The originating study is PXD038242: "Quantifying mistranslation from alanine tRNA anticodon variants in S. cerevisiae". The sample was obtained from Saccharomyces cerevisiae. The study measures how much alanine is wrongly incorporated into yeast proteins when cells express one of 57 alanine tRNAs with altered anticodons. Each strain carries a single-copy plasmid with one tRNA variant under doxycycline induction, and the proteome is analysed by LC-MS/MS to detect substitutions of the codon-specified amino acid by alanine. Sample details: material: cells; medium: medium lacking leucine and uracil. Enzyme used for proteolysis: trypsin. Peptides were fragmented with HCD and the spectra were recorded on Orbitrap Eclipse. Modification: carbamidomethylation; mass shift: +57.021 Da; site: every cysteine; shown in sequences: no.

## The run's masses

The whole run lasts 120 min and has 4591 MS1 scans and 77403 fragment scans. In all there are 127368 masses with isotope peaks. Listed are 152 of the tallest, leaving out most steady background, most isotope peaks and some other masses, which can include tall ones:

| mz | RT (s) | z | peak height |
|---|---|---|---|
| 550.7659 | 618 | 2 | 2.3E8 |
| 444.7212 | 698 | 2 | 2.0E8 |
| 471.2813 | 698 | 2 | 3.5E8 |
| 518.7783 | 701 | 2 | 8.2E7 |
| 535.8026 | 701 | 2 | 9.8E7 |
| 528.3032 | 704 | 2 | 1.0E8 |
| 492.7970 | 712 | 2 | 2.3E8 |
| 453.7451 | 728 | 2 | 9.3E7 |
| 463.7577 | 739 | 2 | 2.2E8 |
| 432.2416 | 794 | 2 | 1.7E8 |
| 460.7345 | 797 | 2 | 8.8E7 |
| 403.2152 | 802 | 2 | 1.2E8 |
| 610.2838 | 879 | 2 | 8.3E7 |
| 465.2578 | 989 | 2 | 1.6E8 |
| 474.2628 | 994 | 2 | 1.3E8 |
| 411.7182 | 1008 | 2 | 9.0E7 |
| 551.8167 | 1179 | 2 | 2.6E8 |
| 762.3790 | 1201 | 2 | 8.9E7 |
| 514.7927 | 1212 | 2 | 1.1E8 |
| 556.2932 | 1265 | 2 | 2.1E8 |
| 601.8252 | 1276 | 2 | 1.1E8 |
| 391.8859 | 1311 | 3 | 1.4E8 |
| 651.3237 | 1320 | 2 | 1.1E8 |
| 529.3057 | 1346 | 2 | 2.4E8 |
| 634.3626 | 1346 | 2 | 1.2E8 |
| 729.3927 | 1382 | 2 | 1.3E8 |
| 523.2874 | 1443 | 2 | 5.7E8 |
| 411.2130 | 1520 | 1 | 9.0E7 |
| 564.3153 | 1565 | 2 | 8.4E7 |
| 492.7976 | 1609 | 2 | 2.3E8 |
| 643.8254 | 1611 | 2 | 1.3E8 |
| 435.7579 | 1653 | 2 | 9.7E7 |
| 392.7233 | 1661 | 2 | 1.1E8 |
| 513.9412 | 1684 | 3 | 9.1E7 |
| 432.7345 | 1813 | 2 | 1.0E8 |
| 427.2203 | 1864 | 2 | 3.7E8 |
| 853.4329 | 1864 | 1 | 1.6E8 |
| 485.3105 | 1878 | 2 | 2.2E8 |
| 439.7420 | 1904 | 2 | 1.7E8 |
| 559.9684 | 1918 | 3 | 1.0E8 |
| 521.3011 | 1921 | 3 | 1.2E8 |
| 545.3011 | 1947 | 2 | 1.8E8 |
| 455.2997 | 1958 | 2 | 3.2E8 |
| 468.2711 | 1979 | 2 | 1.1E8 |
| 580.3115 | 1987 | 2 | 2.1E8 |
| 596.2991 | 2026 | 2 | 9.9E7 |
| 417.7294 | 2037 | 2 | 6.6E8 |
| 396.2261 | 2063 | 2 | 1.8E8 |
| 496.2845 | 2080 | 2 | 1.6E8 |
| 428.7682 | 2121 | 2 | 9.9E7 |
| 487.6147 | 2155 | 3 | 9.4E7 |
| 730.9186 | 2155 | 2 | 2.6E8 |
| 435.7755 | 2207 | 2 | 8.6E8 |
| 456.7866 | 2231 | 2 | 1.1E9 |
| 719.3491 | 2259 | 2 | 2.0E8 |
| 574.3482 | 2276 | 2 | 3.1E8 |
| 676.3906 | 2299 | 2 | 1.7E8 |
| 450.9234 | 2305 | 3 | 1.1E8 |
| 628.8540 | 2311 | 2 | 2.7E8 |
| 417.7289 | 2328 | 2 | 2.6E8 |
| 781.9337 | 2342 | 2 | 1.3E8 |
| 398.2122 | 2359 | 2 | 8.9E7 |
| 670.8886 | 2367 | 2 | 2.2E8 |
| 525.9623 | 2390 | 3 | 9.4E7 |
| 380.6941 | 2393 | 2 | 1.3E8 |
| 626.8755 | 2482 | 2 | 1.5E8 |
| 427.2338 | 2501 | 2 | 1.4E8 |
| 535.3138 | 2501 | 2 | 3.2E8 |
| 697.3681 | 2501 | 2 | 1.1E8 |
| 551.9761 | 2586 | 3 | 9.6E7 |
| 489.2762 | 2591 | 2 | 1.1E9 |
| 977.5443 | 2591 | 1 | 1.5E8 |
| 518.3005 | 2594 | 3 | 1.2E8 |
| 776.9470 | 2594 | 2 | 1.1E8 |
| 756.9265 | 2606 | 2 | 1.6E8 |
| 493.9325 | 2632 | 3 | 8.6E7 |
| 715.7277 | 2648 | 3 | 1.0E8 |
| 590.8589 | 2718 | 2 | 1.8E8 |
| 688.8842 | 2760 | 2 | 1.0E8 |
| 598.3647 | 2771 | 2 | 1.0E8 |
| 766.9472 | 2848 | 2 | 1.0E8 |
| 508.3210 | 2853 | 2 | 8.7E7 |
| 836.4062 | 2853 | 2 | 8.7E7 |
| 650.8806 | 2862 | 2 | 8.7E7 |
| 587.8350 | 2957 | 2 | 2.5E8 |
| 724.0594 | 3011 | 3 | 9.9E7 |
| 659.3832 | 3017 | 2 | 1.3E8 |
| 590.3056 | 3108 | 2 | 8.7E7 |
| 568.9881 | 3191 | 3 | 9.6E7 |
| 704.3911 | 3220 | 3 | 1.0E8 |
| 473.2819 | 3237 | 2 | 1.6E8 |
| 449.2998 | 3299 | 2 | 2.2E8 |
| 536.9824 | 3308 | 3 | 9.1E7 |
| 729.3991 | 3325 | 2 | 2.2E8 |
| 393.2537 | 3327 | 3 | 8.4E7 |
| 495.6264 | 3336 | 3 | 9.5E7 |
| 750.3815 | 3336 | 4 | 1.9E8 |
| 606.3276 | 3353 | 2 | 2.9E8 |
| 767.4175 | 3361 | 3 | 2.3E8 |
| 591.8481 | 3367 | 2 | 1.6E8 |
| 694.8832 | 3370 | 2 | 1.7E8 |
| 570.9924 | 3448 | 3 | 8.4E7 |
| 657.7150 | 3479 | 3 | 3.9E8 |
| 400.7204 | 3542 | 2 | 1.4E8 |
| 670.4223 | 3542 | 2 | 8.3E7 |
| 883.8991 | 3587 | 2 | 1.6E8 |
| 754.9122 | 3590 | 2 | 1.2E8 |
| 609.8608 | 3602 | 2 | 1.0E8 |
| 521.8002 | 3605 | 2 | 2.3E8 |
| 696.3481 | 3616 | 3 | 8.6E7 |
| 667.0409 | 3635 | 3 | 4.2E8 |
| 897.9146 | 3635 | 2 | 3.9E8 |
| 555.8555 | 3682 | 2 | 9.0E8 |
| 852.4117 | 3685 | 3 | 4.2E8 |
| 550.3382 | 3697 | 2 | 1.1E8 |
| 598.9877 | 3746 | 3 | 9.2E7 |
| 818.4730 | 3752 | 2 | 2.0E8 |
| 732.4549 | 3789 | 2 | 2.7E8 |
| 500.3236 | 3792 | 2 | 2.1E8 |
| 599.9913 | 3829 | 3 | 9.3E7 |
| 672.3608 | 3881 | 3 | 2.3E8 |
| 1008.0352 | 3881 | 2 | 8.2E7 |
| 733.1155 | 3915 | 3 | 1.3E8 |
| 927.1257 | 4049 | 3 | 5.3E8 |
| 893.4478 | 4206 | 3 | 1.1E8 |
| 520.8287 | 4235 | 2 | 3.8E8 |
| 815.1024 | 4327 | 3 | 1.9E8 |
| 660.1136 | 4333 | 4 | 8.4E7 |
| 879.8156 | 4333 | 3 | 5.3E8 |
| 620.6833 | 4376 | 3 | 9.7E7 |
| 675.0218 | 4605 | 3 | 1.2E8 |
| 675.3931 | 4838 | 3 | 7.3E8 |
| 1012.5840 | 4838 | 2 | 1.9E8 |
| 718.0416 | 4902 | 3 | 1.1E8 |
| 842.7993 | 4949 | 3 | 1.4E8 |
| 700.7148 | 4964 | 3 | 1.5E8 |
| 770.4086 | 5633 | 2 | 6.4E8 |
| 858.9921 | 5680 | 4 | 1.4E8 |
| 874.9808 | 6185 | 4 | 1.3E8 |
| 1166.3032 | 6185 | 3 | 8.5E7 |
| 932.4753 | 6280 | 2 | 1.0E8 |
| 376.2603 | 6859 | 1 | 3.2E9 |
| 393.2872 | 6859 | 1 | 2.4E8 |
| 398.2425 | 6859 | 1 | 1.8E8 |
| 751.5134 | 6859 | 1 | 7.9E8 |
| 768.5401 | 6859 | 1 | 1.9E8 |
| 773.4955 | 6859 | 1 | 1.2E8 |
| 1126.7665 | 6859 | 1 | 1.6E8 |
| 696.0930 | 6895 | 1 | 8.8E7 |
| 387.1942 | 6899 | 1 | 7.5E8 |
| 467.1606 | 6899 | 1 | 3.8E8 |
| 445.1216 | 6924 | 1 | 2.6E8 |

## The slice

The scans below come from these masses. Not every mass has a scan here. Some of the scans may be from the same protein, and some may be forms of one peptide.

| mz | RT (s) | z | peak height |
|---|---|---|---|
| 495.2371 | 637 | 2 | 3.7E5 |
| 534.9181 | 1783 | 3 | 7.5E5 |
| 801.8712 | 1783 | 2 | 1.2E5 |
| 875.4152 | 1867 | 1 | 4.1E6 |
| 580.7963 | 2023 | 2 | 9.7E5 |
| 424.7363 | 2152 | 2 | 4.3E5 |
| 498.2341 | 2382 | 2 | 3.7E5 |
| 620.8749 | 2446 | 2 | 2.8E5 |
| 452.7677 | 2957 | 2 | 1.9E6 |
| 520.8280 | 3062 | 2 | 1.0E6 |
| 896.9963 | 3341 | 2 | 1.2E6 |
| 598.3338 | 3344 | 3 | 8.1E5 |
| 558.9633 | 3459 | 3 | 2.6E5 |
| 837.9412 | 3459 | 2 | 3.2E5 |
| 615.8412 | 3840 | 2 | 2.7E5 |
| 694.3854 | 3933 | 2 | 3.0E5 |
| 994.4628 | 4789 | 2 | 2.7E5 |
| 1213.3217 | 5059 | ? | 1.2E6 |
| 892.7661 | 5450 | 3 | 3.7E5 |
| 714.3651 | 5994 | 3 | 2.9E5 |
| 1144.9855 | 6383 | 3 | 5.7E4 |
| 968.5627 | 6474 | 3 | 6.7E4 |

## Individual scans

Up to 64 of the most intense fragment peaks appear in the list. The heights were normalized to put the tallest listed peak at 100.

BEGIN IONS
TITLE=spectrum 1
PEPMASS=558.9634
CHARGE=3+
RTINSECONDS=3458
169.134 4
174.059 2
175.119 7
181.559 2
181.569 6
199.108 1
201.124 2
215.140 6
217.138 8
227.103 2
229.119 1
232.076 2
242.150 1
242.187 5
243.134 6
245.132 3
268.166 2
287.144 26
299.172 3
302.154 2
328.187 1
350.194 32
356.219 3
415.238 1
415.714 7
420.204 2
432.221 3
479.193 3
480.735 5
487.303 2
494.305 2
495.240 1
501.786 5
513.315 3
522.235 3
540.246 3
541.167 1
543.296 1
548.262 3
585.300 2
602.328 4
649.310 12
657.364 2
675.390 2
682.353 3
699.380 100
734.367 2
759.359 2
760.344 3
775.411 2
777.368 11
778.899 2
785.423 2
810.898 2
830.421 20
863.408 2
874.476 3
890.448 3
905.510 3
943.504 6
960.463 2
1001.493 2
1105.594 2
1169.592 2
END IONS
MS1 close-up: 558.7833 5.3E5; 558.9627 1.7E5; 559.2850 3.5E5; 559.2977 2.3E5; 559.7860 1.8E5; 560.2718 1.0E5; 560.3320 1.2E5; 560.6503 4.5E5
Match: LELMK[Acetyl]QIQTQNMR [very high]
From: Dolichyl-diphosphooligosaccharide--protein glycosyltransferase subunit 1 (OST1, P41543)
Labelled peaks: y5 = 649.310, y6 = 777.368, y1 = 175.119, a2 = 215.140, b2 = 243.134, y7 = 890.448, y6-NH3 = 760.344, y4 = 548.262, b3 = 356.219, y6-H2O = 759.359, y3 = 420.204, b5 = 657.364, b6 = 785.423, y8-NH3 = 1001.493

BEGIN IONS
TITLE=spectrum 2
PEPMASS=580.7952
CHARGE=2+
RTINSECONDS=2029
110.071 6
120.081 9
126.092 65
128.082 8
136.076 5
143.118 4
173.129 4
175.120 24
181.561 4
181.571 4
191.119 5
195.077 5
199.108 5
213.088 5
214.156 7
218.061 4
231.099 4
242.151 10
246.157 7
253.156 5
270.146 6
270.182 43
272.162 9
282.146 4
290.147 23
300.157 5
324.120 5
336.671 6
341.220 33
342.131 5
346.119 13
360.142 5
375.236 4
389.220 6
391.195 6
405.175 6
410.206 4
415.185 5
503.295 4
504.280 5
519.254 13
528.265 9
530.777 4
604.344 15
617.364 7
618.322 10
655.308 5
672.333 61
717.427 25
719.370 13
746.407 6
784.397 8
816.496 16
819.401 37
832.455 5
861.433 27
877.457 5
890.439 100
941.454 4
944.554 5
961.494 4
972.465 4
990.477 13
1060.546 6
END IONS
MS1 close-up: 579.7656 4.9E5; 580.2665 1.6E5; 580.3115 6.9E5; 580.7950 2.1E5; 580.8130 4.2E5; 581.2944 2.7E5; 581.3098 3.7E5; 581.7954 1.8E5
Match: K[Acetyl]EDELELSR [very high]
From: AP-3 complex subunit delta (APL5, Q08951)
Labelled peaks: immonium K(ac)-NH3 = 126.092, y7 = 861.433, y1 = 175.120, y8 = 990.477, a2 = 272.162, y5 = 617.364, y6 = 746.407, b2 = 300.157, b3 = 415.185, y4 = 504.280, b2-H2O = 282.146, y3 = 375.236, a1 = 143.118, y8-H2O = 972.465

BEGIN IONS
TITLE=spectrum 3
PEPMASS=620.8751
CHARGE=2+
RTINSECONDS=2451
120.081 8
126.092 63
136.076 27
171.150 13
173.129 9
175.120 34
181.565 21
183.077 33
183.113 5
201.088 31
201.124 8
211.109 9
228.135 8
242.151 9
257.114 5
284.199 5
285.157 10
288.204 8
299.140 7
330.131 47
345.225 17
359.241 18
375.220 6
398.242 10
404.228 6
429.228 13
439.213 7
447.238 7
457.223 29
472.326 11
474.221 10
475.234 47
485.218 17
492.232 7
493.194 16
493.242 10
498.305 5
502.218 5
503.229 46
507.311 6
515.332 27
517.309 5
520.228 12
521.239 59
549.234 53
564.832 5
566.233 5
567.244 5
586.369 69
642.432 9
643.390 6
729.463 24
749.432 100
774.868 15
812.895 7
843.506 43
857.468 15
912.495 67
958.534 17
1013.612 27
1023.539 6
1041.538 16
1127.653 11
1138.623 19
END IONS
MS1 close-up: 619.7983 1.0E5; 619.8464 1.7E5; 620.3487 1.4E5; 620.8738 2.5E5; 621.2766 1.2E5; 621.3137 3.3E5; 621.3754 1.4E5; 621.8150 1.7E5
Match: LNGLQEKIK[Acetyl]R [low]; or LGNLQEKIK[Acetyl]R [very low]
Labelled peaks for the leading candidate: immonium K(ac)-NH3 = 126.092, y6 = 843.506, y1 = 175.120, y8 = 1013.612, y2 = 345.225, y9 = 1127.653, b3 = 285.157, b4 = 398.242, b2-NH3 = 211.109, b2 = 228.135, y8++ = 507.311, y8-H2O++ = 498.305

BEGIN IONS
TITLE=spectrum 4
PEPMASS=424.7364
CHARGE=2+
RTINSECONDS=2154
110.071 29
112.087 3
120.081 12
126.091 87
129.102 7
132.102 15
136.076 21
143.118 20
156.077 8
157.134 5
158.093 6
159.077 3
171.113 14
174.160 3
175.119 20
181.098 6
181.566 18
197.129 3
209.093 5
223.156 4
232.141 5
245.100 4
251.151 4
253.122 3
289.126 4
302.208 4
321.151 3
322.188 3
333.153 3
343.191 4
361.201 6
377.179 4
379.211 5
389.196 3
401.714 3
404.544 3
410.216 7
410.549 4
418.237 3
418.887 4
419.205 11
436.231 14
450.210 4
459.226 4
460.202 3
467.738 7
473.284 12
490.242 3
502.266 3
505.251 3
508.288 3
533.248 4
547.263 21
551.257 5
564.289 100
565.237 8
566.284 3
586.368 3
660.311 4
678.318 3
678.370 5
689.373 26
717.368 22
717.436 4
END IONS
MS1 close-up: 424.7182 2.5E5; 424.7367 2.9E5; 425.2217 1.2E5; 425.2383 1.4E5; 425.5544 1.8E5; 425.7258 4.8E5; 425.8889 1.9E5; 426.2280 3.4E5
Match: RFDAGK[Acetyl]I [high]
From: Superoxide dismutase [Mn], mitochondrial (SOD2, P00447)
Labelled peaks: immonium K(ac)-NH3 = 126.091, a6 = 689.373, b6 = 717.368, b5 = 547.263, immonium K(ac) = 143.118, y1 = 132.102, immonium F = 120.081, b3 = 419.205, y2 = 302.208, b4 = 490.242, immonium R-NH3 = 112.087

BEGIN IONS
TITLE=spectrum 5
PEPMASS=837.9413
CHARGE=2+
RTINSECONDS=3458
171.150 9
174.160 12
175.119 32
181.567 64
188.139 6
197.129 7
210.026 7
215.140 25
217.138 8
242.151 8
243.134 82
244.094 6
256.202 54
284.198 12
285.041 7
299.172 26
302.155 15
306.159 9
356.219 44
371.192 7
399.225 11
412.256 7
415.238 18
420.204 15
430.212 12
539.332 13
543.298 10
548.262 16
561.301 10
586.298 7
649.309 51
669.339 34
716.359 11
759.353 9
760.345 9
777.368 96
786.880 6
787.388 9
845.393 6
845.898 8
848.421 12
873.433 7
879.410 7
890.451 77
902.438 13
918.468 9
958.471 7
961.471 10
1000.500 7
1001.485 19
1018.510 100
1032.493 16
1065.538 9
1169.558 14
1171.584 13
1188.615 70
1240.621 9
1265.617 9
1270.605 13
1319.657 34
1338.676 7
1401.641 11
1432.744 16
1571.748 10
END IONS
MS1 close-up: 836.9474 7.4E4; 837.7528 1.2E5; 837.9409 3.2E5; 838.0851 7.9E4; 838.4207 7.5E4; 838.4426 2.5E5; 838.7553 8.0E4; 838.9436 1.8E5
Same neutral mass as scan 1, at another charge and at about the same time. The peaks in common include scan 1's b2, b3, y1, y3, y4, y5, y6 and y7.
Match: LELMK[Acetyl]QIQTQNMR [very high]
From: Dolichyl-diphosphooligosaccharide--protein glycosyltransferase subunit 1 (OST1, P41543)
Labelled peaks: y8 = 1018.510, y6 = 777.368, b2 = 243.134, y7 = 890.451, y9 = 1188.615, y5 = 649.309, b3 = 356.219, y10 = 1319.657, y1 = 175.119, int. K[Acetyl]Q = 299.172, a2 = 215.140, y8-NH3 = 1001.485, int. LMK[Acetyl] = 415.238, y11 = 1432.744, y4 = 548.262, int. MK[Acetyl] = 302.155, y3 = 420.204, y9-NH3 = 1171.584, int. MK[Acetyl]Q = 430.212, int. LMK[Acetyl]Q = 543.298, y6-NH3 = 760.345, y6-H2O = 759.353, y2 = 306.159, int. QI = 242.151, y8-H2O = 1000.500, y7-NH3 = 873.433, int. K[Acetyl]QI = 412.256, y9-NH3++ = 586.298

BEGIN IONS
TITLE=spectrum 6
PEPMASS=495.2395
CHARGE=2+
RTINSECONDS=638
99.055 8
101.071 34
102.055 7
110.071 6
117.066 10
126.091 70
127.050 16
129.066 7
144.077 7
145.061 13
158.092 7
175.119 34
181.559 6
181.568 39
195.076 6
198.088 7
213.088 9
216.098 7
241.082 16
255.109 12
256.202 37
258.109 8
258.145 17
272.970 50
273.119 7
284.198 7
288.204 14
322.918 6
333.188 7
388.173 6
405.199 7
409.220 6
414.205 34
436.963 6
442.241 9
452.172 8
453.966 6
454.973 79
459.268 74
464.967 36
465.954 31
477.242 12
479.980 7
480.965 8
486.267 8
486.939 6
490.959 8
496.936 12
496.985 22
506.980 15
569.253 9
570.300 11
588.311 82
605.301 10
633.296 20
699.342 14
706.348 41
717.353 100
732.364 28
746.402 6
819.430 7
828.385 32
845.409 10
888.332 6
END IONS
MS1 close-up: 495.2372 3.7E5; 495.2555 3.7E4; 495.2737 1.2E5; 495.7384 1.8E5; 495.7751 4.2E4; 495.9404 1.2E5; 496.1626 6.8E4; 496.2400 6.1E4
Match: GSQEEGNLR [very high]
From: AP-3 complex subunit delta (APL5, Q08951)
Labelled peaks: y6 = 717.353, y5 = 588.311, y4 = 459.268, immonium Q = 101.071, y7-H2O++ = 414.205, y1 = 175.119, y7-NH3 = 828.385, b2-H2O = 127.050, y6-H2O = 699.342, y2 = 288.204, b2 = 145.061, b3-H2O = 255.109, y5-H2O = 570.300, a2 = 117.066, y7 = 845.409, y4-NH3 = 442.241, immonium E = 102.055, y1-NH3 = 158.092, b3 = 273.119

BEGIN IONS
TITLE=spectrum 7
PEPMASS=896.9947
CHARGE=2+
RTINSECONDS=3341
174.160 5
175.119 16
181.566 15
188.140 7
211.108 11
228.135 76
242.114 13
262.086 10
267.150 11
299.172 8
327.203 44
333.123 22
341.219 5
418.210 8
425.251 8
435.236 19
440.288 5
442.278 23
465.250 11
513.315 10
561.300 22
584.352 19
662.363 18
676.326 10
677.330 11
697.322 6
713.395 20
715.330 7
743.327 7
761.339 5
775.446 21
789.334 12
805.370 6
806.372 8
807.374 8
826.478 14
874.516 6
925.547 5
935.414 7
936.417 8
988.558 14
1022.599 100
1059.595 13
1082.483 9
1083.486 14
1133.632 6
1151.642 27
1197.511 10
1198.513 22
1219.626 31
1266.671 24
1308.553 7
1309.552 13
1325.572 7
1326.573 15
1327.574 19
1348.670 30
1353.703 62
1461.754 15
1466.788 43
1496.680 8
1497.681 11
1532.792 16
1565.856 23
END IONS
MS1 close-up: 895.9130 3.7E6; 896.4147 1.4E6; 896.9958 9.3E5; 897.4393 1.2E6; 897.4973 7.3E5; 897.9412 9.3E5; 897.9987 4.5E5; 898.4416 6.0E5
Match: VQVLSDEPVIEAAPK[Acetyl]R [very high]
From: AP-3 complex subunit delta (APL5, Q08951)
Labelled peaks: y9 = 1022.599, b2 = 228.135, y12 = 1353.703, b3 = 327.203, y13 = 1466.788, y10 = 1151.642, y11 = 1266.671, y14 = 1565.856, y3 = 442.278, y6 = 713.395, y5 = 584.352, y1 = 175.119, y7 = 826.478, b2-NH3 = 211.108, y4 = 513.315, y3-NH3 = 425.251, y10-H2O = 1133.632, int. QVL = 341.219, y8 = 925.547, b4 = 440.288

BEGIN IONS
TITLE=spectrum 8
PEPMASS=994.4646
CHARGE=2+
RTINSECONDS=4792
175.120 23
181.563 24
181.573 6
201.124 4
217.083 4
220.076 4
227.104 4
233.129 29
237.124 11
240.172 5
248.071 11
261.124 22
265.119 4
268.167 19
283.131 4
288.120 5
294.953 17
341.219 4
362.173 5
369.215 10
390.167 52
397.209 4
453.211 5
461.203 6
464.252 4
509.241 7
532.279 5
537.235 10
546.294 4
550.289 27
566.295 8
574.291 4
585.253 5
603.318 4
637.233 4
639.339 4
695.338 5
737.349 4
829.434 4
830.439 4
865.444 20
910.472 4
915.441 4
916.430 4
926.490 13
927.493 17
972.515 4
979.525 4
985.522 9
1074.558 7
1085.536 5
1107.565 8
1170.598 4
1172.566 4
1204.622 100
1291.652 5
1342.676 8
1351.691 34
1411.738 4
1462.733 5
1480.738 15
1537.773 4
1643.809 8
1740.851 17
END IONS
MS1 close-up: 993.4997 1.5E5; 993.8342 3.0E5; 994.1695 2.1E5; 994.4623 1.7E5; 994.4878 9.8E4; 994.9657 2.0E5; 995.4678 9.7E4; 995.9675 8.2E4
Match: SCPYEFPIEGIEIYDR [very high]
From: DNA-directed RNA polymerase III subunit RPC10 (RPC11, Q04307)
Labelled peaks: y10 = 1204.622, int. PYE = 390.167, y11 = 1351.691, y1 = 175.120, y7 = 865.444, y14 = 1740.851, y12 = 1480.738, b2 = 248.071, int. PYEF = 537.235, y9 = 1107.565, y4 = 566.295, y13 = 1643.809, y3 = 453.211, y12-H2O = 1462.733, y5 = 695.338, int. PIEGIE = 639.339, a2 = 220.076, int. PIEG = 397.209, b5 = 637.233

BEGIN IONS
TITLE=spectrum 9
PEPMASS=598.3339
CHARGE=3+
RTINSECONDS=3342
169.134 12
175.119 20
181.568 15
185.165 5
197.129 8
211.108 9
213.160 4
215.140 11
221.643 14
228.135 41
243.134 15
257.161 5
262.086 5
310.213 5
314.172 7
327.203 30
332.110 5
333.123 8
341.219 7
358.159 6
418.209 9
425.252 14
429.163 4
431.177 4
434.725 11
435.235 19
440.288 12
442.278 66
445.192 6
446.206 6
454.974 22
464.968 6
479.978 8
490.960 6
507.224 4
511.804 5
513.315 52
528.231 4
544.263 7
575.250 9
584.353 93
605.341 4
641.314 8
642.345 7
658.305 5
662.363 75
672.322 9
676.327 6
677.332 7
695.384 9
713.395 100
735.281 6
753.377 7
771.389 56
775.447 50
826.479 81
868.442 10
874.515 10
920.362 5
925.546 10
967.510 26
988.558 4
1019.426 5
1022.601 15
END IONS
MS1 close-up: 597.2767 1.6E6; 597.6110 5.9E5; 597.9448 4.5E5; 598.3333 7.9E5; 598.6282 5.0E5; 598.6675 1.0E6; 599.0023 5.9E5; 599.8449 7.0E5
The same neutral mass as scan 7, at another charge and at about the same time. The peaks in common include scan 7's y1, y3, y4, y5, y6, y7, y8 and y9.
Match: VQVLSDEPVIEAAPK[Acetyl]R [very high]
From: AP-3 complex subunit delta (APL5, Q08951)
Labelled peaks: y6 = 713.395, y5 = 584.353, y7 = 826.479, y3 = 442.278, b7 = 771.389, y4 = 513.315, b2 = 228.135, b3 = 327.203, b9 = 967.510, y1 = 175.119, int. IE = 243.134, y9 = 1022.601, y3-NH3 = 425.252, y3++ = 221.643, b4 = 440.288, int. PV-CO = 169.134, int. IE-CO = 215.140, b8 = 868.442, y8 = 925.546, b2-NH3 = 211.108, y6-H2O = 695.384, int. PV = 197.129, b6 = 642.345, b7-H2O = 753.377, int. QVL = 341.219, int. IEA = 314.172, int. LSDE = 445.192, y4++ = 257.161, int. SDE = 332.110, int. VL-CO = 185.165, int. PVI = 310.213, y9++ = 511.804, int. VL = 213.160, int. SDEP = 429.163

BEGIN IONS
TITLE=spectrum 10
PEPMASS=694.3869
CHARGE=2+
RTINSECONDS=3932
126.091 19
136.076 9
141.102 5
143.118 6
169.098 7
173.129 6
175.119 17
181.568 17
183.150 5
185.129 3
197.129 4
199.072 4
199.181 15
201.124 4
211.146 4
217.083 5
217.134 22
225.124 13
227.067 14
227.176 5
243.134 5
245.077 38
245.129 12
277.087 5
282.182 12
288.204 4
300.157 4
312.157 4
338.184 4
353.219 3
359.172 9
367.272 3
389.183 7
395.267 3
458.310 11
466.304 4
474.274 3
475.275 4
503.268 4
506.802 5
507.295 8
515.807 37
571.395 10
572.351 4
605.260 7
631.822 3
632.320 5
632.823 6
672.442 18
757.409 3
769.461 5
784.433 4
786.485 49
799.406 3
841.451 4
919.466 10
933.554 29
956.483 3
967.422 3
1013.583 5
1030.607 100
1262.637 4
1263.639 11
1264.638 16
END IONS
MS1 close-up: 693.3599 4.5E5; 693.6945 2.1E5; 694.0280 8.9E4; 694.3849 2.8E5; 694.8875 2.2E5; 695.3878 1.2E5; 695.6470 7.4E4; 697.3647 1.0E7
Match: EDIPFNTIK[Acetyl]IR [very high]
From: UBX domain-containing protein 4 (UBX4, P54730)
Labelled peaks: y8 = 1030.607, y6 = 786.485, b2 = 245.077, y8++ = 515.807, y7 = 933.554, int. PF-CO = 217.134, immonium K(ac)-NH3 = 126.091, y5 = 672.442, y1 = 175.119, b2-H2O = 227.067, int. PF = 245.129, y3 = 458.310, y4 = 571.395, int. PFN = 359.172, y8-NH3++ = 507.295, immonium K(ac) = 143.118, y6-NH3 = 769.461, a2 = 217.083, int. IP-CO = 183.150, y8-H2O++ = 506.802, y8-NH3 = 1013.583, int. IP = 211.146, y2 = 288.204, y9++ = 572.351

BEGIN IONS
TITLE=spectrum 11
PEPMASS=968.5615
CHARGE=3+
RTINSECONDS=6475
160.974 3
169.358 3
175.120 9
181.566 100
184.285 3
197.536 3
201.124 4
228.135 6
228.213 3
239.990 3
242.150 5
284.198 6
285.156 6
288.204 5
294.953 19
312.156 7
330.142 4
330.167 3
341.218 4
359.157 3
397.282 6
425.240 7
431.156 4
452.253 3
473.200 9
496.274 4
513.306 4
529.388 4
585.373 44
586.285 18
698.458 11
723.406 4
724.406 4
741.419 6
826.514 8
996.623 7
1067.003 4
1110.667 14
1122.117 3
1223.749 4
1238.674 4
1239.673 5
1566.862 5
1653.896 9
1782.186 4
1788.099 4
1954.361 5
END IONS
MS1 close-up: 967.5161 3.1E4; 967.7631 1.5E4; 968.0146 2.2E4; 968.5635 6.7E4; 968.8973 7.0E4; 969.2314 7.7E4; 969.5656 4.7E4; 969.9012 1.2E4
Match: EVTIANIIK[Acetyl]LISNDNINK[Acetyl]QLPTVLR [high]
From: AP-3 complex subunit delta (APL5, Q08951)
Labelled peaks: y5 = 585.373, y9 = 1110.667, y6 = 698.458, y14 = 1653.896, y1 = 175.120, y7 = 826.514, b4-H2O = 425.240, b3-H2O = 312.156, y8 = 996.623, int. IIK[Acetyl] = 397.282, b7 = 741.419, y2 = 288.204, a2 = 201.124, y10 = 1223.749, b5-H2O = 496.274, int. SNDN = 431.156, b7-H2O = 723.406, y6-NH3++ = 341.218, b3 = 330.167

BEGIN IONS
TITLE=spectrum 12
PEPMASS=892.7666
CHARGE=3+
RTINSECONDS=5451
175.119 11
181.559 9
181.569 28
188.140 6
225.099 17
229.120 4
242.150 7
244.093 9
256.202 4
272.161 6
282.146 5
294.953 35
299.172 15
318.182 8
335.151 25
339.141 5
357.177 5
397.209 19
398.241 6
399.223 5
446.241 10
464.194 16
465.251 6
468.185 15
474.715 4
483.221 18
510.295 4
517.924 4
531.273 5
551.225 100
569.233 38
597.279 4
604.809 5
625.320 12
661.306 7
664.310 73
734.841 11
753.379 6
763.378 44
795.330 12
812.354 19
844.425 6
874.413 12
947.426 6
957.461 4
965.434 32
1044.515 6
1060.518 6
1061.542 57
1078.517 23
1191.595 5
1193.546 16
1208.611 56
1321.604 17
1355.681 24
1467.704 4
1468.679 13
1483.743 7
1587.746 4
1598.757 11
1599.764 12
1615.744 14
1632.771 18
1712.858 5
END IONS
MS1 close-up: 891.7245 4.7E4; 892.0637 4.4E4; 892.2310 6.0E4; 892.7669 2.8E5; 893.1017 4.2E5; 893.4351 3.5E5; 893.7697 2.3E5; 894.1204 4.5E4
Match: SHNETPEK[Acetyl]LDQFFK[Acetyl]QVLSECR [high]
From: AP-3 complex subunit delta (APL5, Q08951)
Labelled peaks: y4 = 551.225, y5 = 664.310, y8 = 1061.542, y9 = 1208.611, y6 = 763.378, b5 = 569.233, b8 = 965.434, y2 = 335.151, y10 = 1355.681, b9 = 1078.517, int. PEK[Acetyl] = 397.209, b8++ = 483.221, b2 = 225.099, b11 = 1321.604, b10 = 1193.546, y3 = 464.194, int. K[Acetyl]Q = 299.172, b4 = 468.185, b13 = 1615.744, b12 = 1468.679, int. PEK[Acetyl]LD = 625.320, y7-NH3 = 874.413, b7 = 795.330, y12 iso1 = 1599.764, b12++ = 734.841, y12 = 1598.757, y1 = 175.119, int. FK[Acetyl]Q = 446.241, int. NE = 244.093, int. FK[Acetyl] = 318.182, y11 = 1483.743, b11++ = 661.306, b8-H2O = 947.426, b9-H2O = 1060.518, int. PEK[Acetyl]LDQ = 753.379, int. FFK[Acetyl] = 465.251, int. K[Acetyl]QV = 398.241, y8-NH3 = 1044.515, y9++ = 604.809, y8++ = 531.273, b3 = 339.141, y9-NH3 = 1191.595, int. K[Acetyl]LD = 399.223, int. LDQ = 357.177, int. LD = 229.120, int. PEK[Acetyl]L = 510.295, a13 = 1587.746, b10++ = 597.279, b15++ = 957.461

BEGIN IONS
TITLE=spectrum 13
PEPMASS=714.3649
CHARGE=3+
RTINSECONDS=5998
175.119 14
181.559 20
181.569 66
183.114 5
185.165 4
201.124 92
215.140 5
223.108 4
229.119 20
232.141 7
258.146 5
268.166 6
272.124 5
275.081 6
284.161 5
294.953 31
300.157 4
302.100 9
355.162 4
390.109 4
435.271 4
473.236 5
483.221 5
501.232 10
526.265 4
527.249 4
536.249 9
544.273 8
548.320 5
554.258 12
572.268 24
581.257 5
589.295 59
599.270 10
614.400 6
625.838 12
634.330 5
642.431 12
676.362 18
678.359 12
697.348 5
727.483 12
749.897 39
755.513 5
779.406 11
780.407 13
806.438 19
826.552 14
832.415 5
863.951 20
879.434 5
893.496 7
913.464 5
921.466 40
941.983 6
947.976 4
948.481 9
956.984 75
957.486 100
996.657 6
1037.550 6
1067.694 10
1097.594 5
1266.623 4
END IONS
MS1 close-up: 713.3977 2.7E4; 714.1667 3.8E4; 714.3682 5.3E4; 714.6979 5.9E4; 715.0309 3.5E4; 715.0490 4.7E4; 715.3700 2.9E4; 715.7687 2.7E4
Match: DIADDLFTMLNSTRPYIR [very high]
From: AP-3 complex subunit delta (APL5, Q08951)
Labelled peaks: y16++ iso1 = 957.486, a2 = 201.124, y16++ = 956.984, y15++ = 921.466, y12++ = 749.897, b2 = 229.119, y14++ = 863.951, y13++ = 806.438, y11++ = 676.362, y1 = 175.119, y10++ = 625.838, y16-H2O++ iso1 = 948.481, int. ADD = 302.100, y4 = 548.320, y16-H2O++ = 947.976, b3 = 300.157

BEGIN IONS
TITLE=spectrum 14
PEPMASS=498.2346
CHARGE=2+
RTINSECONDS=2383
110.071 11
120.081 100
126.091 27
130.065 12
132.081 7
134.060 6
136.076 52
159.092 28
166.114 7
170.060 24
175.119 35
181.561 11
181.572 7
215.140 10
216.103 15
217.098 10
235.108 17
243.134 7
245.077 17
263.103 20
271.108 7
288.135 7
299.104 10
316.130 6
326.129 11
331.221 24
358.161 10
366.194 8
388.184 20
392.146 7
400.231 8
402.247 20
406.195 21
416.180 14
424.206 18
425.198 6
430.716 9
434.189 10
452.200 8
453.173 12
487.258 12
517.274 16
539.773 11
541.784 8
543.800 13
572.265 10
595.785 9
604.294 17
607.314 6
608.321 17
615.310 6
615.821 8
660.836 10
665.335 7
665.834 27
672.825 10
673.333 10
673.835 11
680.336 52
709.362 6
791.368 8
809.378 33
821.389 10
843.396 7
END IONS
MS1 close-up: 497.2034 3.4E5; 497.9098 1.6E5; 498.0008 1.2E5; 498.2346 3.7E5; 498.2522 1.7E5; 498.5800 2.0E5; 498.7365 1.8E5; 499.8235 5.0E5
Match: WEYDLNR [very high]
From: Spindle pole body assembly component MPS3 (MPS3, P47069)
Labelled peaks: immonium Y = 136.076, y5 = 680.336, y1 = 175.119, y6 = 809.378, immonium W = 159.092, y3 = 402.247, y4 = 517.274, y6-H2O = 791.368, a2 = 288.135, b2 = 316.130

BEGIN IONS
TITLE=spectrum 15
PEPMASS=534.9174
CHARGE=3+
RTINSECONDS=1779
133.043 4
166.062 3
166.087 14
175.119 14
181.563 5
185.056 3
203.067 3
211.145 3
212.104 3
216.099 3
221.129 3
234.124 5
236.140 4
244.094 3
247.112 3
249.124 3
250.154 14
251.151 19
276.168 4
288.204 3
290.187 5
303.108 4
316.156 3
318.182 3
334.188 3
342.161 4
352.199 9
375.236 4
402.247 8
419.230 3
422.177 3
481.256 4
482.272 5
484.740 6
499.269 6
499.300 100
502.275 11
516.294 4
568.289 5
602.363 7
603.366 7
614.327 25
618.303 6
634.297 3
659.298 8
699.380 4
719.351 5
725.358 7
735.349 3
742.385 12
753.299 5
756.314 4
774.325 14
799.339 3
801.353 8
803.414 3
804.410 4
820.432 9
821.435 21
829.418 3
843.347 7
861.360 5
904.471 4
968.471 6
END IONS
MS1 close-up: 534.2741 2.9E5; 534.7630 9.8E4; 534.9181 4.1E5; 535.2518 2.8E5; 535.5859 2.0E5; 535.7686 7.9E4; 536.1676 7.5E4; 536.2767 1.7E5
Match: LHTFCDSQDPNLR [very high]
From: AP-3 complex subunit delta (APL5, Q08951)
Labelled peaks: y4 = 499.300, y5 = 614.327, b2 = 251.151, y1 = 175.119, b6 = 774.325, y4++ = 250.154, y6 = 742.385, b3 = 352.199, b5 = 659.298, y3 = 402.247, y6-NH3 = 725.358, b7-H2O = 843.347, b4 = 499.269, y4-NH3 = 482.272, b7 = 861.360, b6-H2O = 756.314, b4-H2O = 481.256, immonium C(cam) = 133.043, y7 = 829.418, b3-H2O = 334.188, int. TF = 249.124, int. QD = 244.094, y2 = 288.204, int. SQ = 216.099, int. PN = 212.104, int. TF-CO = 221.129, int. DS-H2O = 185.056, int. DS = 203.067, b7-H2O++ = 422.177

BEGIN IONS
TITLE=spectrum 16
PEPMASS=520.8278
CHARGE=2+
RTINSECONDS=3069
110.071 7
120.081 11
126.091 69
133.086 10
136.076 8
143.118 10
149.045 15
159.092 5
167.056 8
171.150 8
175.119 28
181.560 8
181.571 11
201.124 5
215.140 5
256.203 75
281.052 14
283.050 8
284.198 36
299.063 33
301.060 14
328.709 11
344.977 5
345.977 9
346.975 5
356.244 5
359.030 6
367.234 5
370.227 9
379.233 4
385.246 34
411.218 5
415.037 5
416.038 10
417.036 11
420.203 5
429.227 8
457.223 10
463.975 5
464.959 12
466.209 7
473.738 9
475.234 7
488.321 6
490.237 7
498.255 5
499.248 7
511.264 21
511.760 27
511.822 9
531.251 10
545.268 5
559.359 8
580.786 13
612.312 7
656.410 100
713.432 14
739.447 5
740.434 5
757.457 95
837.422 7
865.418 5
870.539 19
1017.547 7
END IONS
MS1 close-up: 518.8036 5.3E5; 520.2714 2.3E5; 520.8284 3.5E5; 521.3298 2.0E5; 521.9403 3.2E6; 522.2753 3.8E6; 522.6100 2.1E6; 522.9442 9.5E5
Match: K[Acetyl]LTPALLSR [very high]
From: Replication factor C subunit 3 (RFC3, P38629)
Labelled peaks: y6 = 656.410, y7 = 757.457, a2 = 256.203, immonium K(ac)-NH3 = 126.091, b2 = 284.198, b3 = 385.246, y1 = 175.119, y8 = 870.539, y6++ = 328.709, a1 = 143.118, p-H2O++ = 511.822, y7-H2O++ = 370.227, y5 = 559.359, y4 = 488.321, y7-H2O = 739.447, y7-NH3 = 740.434, b3-H2O = 367.234, int. LT = 215.140, int. LS = 201.124, y7++ = 379.233

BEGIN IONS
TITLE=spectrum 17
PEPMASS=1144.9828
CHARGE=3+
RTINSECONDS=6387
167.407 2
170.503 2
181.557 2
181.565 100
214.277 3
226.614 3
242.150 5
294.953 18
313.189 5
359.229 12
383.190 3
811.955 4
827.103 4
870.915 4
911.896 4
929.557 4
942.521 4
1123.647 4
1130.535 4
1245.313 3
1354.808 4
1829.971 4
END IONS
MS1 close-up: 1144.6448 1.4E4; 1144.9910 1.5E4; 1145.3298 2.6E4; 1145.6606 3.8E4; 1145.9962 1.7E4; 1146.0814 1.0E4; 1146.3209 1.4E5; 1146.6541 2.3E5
Match: not identified

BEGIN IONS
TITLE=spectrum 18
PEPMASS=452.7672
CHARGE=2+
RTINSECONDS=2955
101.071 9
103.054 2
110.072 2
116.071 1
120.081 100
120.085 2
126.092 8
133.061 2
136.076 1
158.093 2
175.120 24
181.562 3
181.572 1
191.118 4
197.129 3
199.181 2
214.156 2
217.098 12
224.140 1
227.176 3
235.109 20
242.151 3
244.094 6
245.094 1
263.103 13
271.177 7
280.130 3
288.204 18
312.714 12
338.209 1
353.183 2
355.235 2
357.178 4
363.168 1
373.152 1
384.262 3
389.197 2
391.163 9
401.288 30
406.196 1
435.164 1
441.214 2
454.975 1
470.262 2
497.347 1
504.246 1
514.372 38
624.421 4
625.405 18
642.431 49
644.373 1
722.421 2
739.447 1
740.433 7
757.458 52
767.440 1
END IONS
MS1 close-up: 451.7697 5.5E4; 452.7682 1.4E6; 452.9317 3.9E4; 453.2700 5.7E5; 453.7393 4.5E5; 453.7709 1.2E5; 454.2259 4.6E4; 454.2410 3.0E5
Match: FDQLIIR [very high]
From: AP-3 complex subunit delta (APL5, Q08951)
Labelled peaks: immonium F = 120.081, y6 = 757.458, y5 = 642.431, y4 = 514.372, y3 = 401.288, y1 = 175.120, a2 = 235.109, y5-NH3 = 625.405, y2 = 288.204, b2 = 263.103, immonium Q = 101.071, b3 = 391.163, y2-NH3 = 271.177, y6-NH3 = 740.433, int. DQ = 244.094, int. DQL = 357.178, y3-NH3 = 384.262, int. LI = 227.176, int. QL = 242.151, int. LI-CO = 199.181, int. QL-CO = 214.156, y1-NH3 = 158.093, int. DQLI = 470.262, int. QLI = 355.235, y6-H2O = 739.447, b3-H2O = 373.152, b4 = 504.246, y4-NH3 = 497.347, b2-H2O = 245.094, a3 = 363.168

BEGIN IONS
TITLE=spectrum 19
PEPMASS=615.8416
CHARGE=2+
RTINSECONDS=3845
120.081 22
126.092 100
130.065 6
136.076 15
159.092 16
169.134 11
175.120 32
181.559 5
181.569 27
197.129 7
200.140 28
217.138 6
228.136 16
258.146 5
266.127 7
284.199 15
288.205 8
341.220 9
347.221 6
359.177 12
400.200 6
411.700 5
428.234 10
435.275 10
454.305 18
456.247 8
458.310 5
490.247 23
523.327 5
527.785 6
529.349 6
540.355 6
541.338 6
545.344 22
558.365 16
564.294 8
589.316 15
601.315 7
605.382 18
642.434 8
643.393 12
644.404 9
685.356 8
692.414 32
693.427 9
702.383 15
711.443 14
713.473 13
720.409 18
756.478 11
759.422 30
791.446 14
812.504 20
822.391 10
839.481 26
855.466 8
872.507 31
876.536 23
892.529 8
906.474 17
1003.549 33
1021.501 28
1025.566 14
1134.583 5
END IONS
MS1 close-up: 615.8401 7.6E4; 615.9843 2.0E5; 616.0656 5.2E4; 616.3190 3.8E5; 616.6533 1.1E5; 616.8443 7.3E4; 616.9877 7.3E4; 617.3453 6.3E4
Match: NLMIK[Acetyl]VPSMR [high]
From: AP-3 complex subunit delta (APL5, Q08951)
Labelled peaks: immonium K(ac)-NH3 = 126.092, y8 = 1003.549, y1 = 175.120, y7 = 872.507, y6 = 759.422, a2 = 200.140, y4 = 490.247, b2 = 228.136, y5 = 589.316, b3 = 359.177

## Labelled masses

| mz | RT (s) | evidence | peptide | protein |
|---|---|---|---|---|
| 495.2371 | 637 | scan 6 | GSQEEGNLR | APL5 |
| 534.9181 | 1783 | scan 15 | LHTFCDSQDPNLR | APL5 |
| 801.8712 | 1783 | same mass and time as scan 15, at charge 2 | LHTFCDSQDPNLR | APL5 |
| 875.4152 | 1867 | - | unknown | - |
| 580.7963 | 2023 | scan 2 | K[Acetyl]EDELELSR | APL5 |
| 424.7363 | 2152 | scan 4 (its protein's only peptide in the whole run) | RFDAGK[Acetyl]I | SOD2 (rests on one peptide) |
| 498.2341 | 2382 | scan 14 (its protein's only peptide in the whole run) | WEYDLNR | MPS3 (rests on one peptide) |
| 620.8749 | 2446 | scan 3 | LNGLQEKIK[Acetyl]R (only a guess) | - |
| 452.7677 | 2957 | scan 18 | FDQLIIR | APL5 |
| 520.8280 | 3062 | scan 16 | K[Acetyl]LTPALLSR | RFC3 |
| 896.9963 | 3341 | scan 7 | VQVLSDEPVIEAAPK[Acetyl]R | APL5 |
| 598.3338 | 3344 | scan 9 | VQVLSDEPVIEAAPK[Acetyl]R | APL5 |
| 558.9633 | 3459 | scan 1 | LELMK[Acetyl]QIQTQNMR | OST1 |
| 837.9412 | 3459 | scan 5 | LELMK[Acetyl]QIQTQNMR | OST1 |
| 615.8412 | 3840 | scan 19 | NLMIK[Acetyl]VPSMR | APL5 |
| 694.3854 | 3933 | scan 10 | EDIPFNTIK[Acetyl]IR | UBX4 |
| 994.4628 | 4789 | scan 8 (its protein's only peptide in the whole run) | SCPYEFPIEGIEIYDR | RPC11 (rests on one peptide) |
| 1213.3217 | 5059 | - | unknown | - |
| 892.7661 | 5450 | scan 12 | SHNETPEK[Acetyl]LDQFFK[Acetyl]QVLSECR | APL5 |
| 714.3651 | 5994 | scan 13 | DIADDLFTMLNSTRPYIR | APL5 |
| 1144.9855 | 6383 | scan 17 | unknown | - |
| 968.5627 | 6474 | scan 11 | EVTIANIIK[Acetyl]LISNDNINK[Acetyl]QLPTVLR | APL5 |

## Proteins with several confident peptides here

- Scans 2, 6, 7, 9, 11, 12, 13, 15, 18 and 19: 9 peptides of AP-3 complex subunit delta (APL5, Q08951). These scans cover residues 36-56, 161-178, 319-331, 352-358, 479-513, 794-809 and 856-873 of its 932 residues.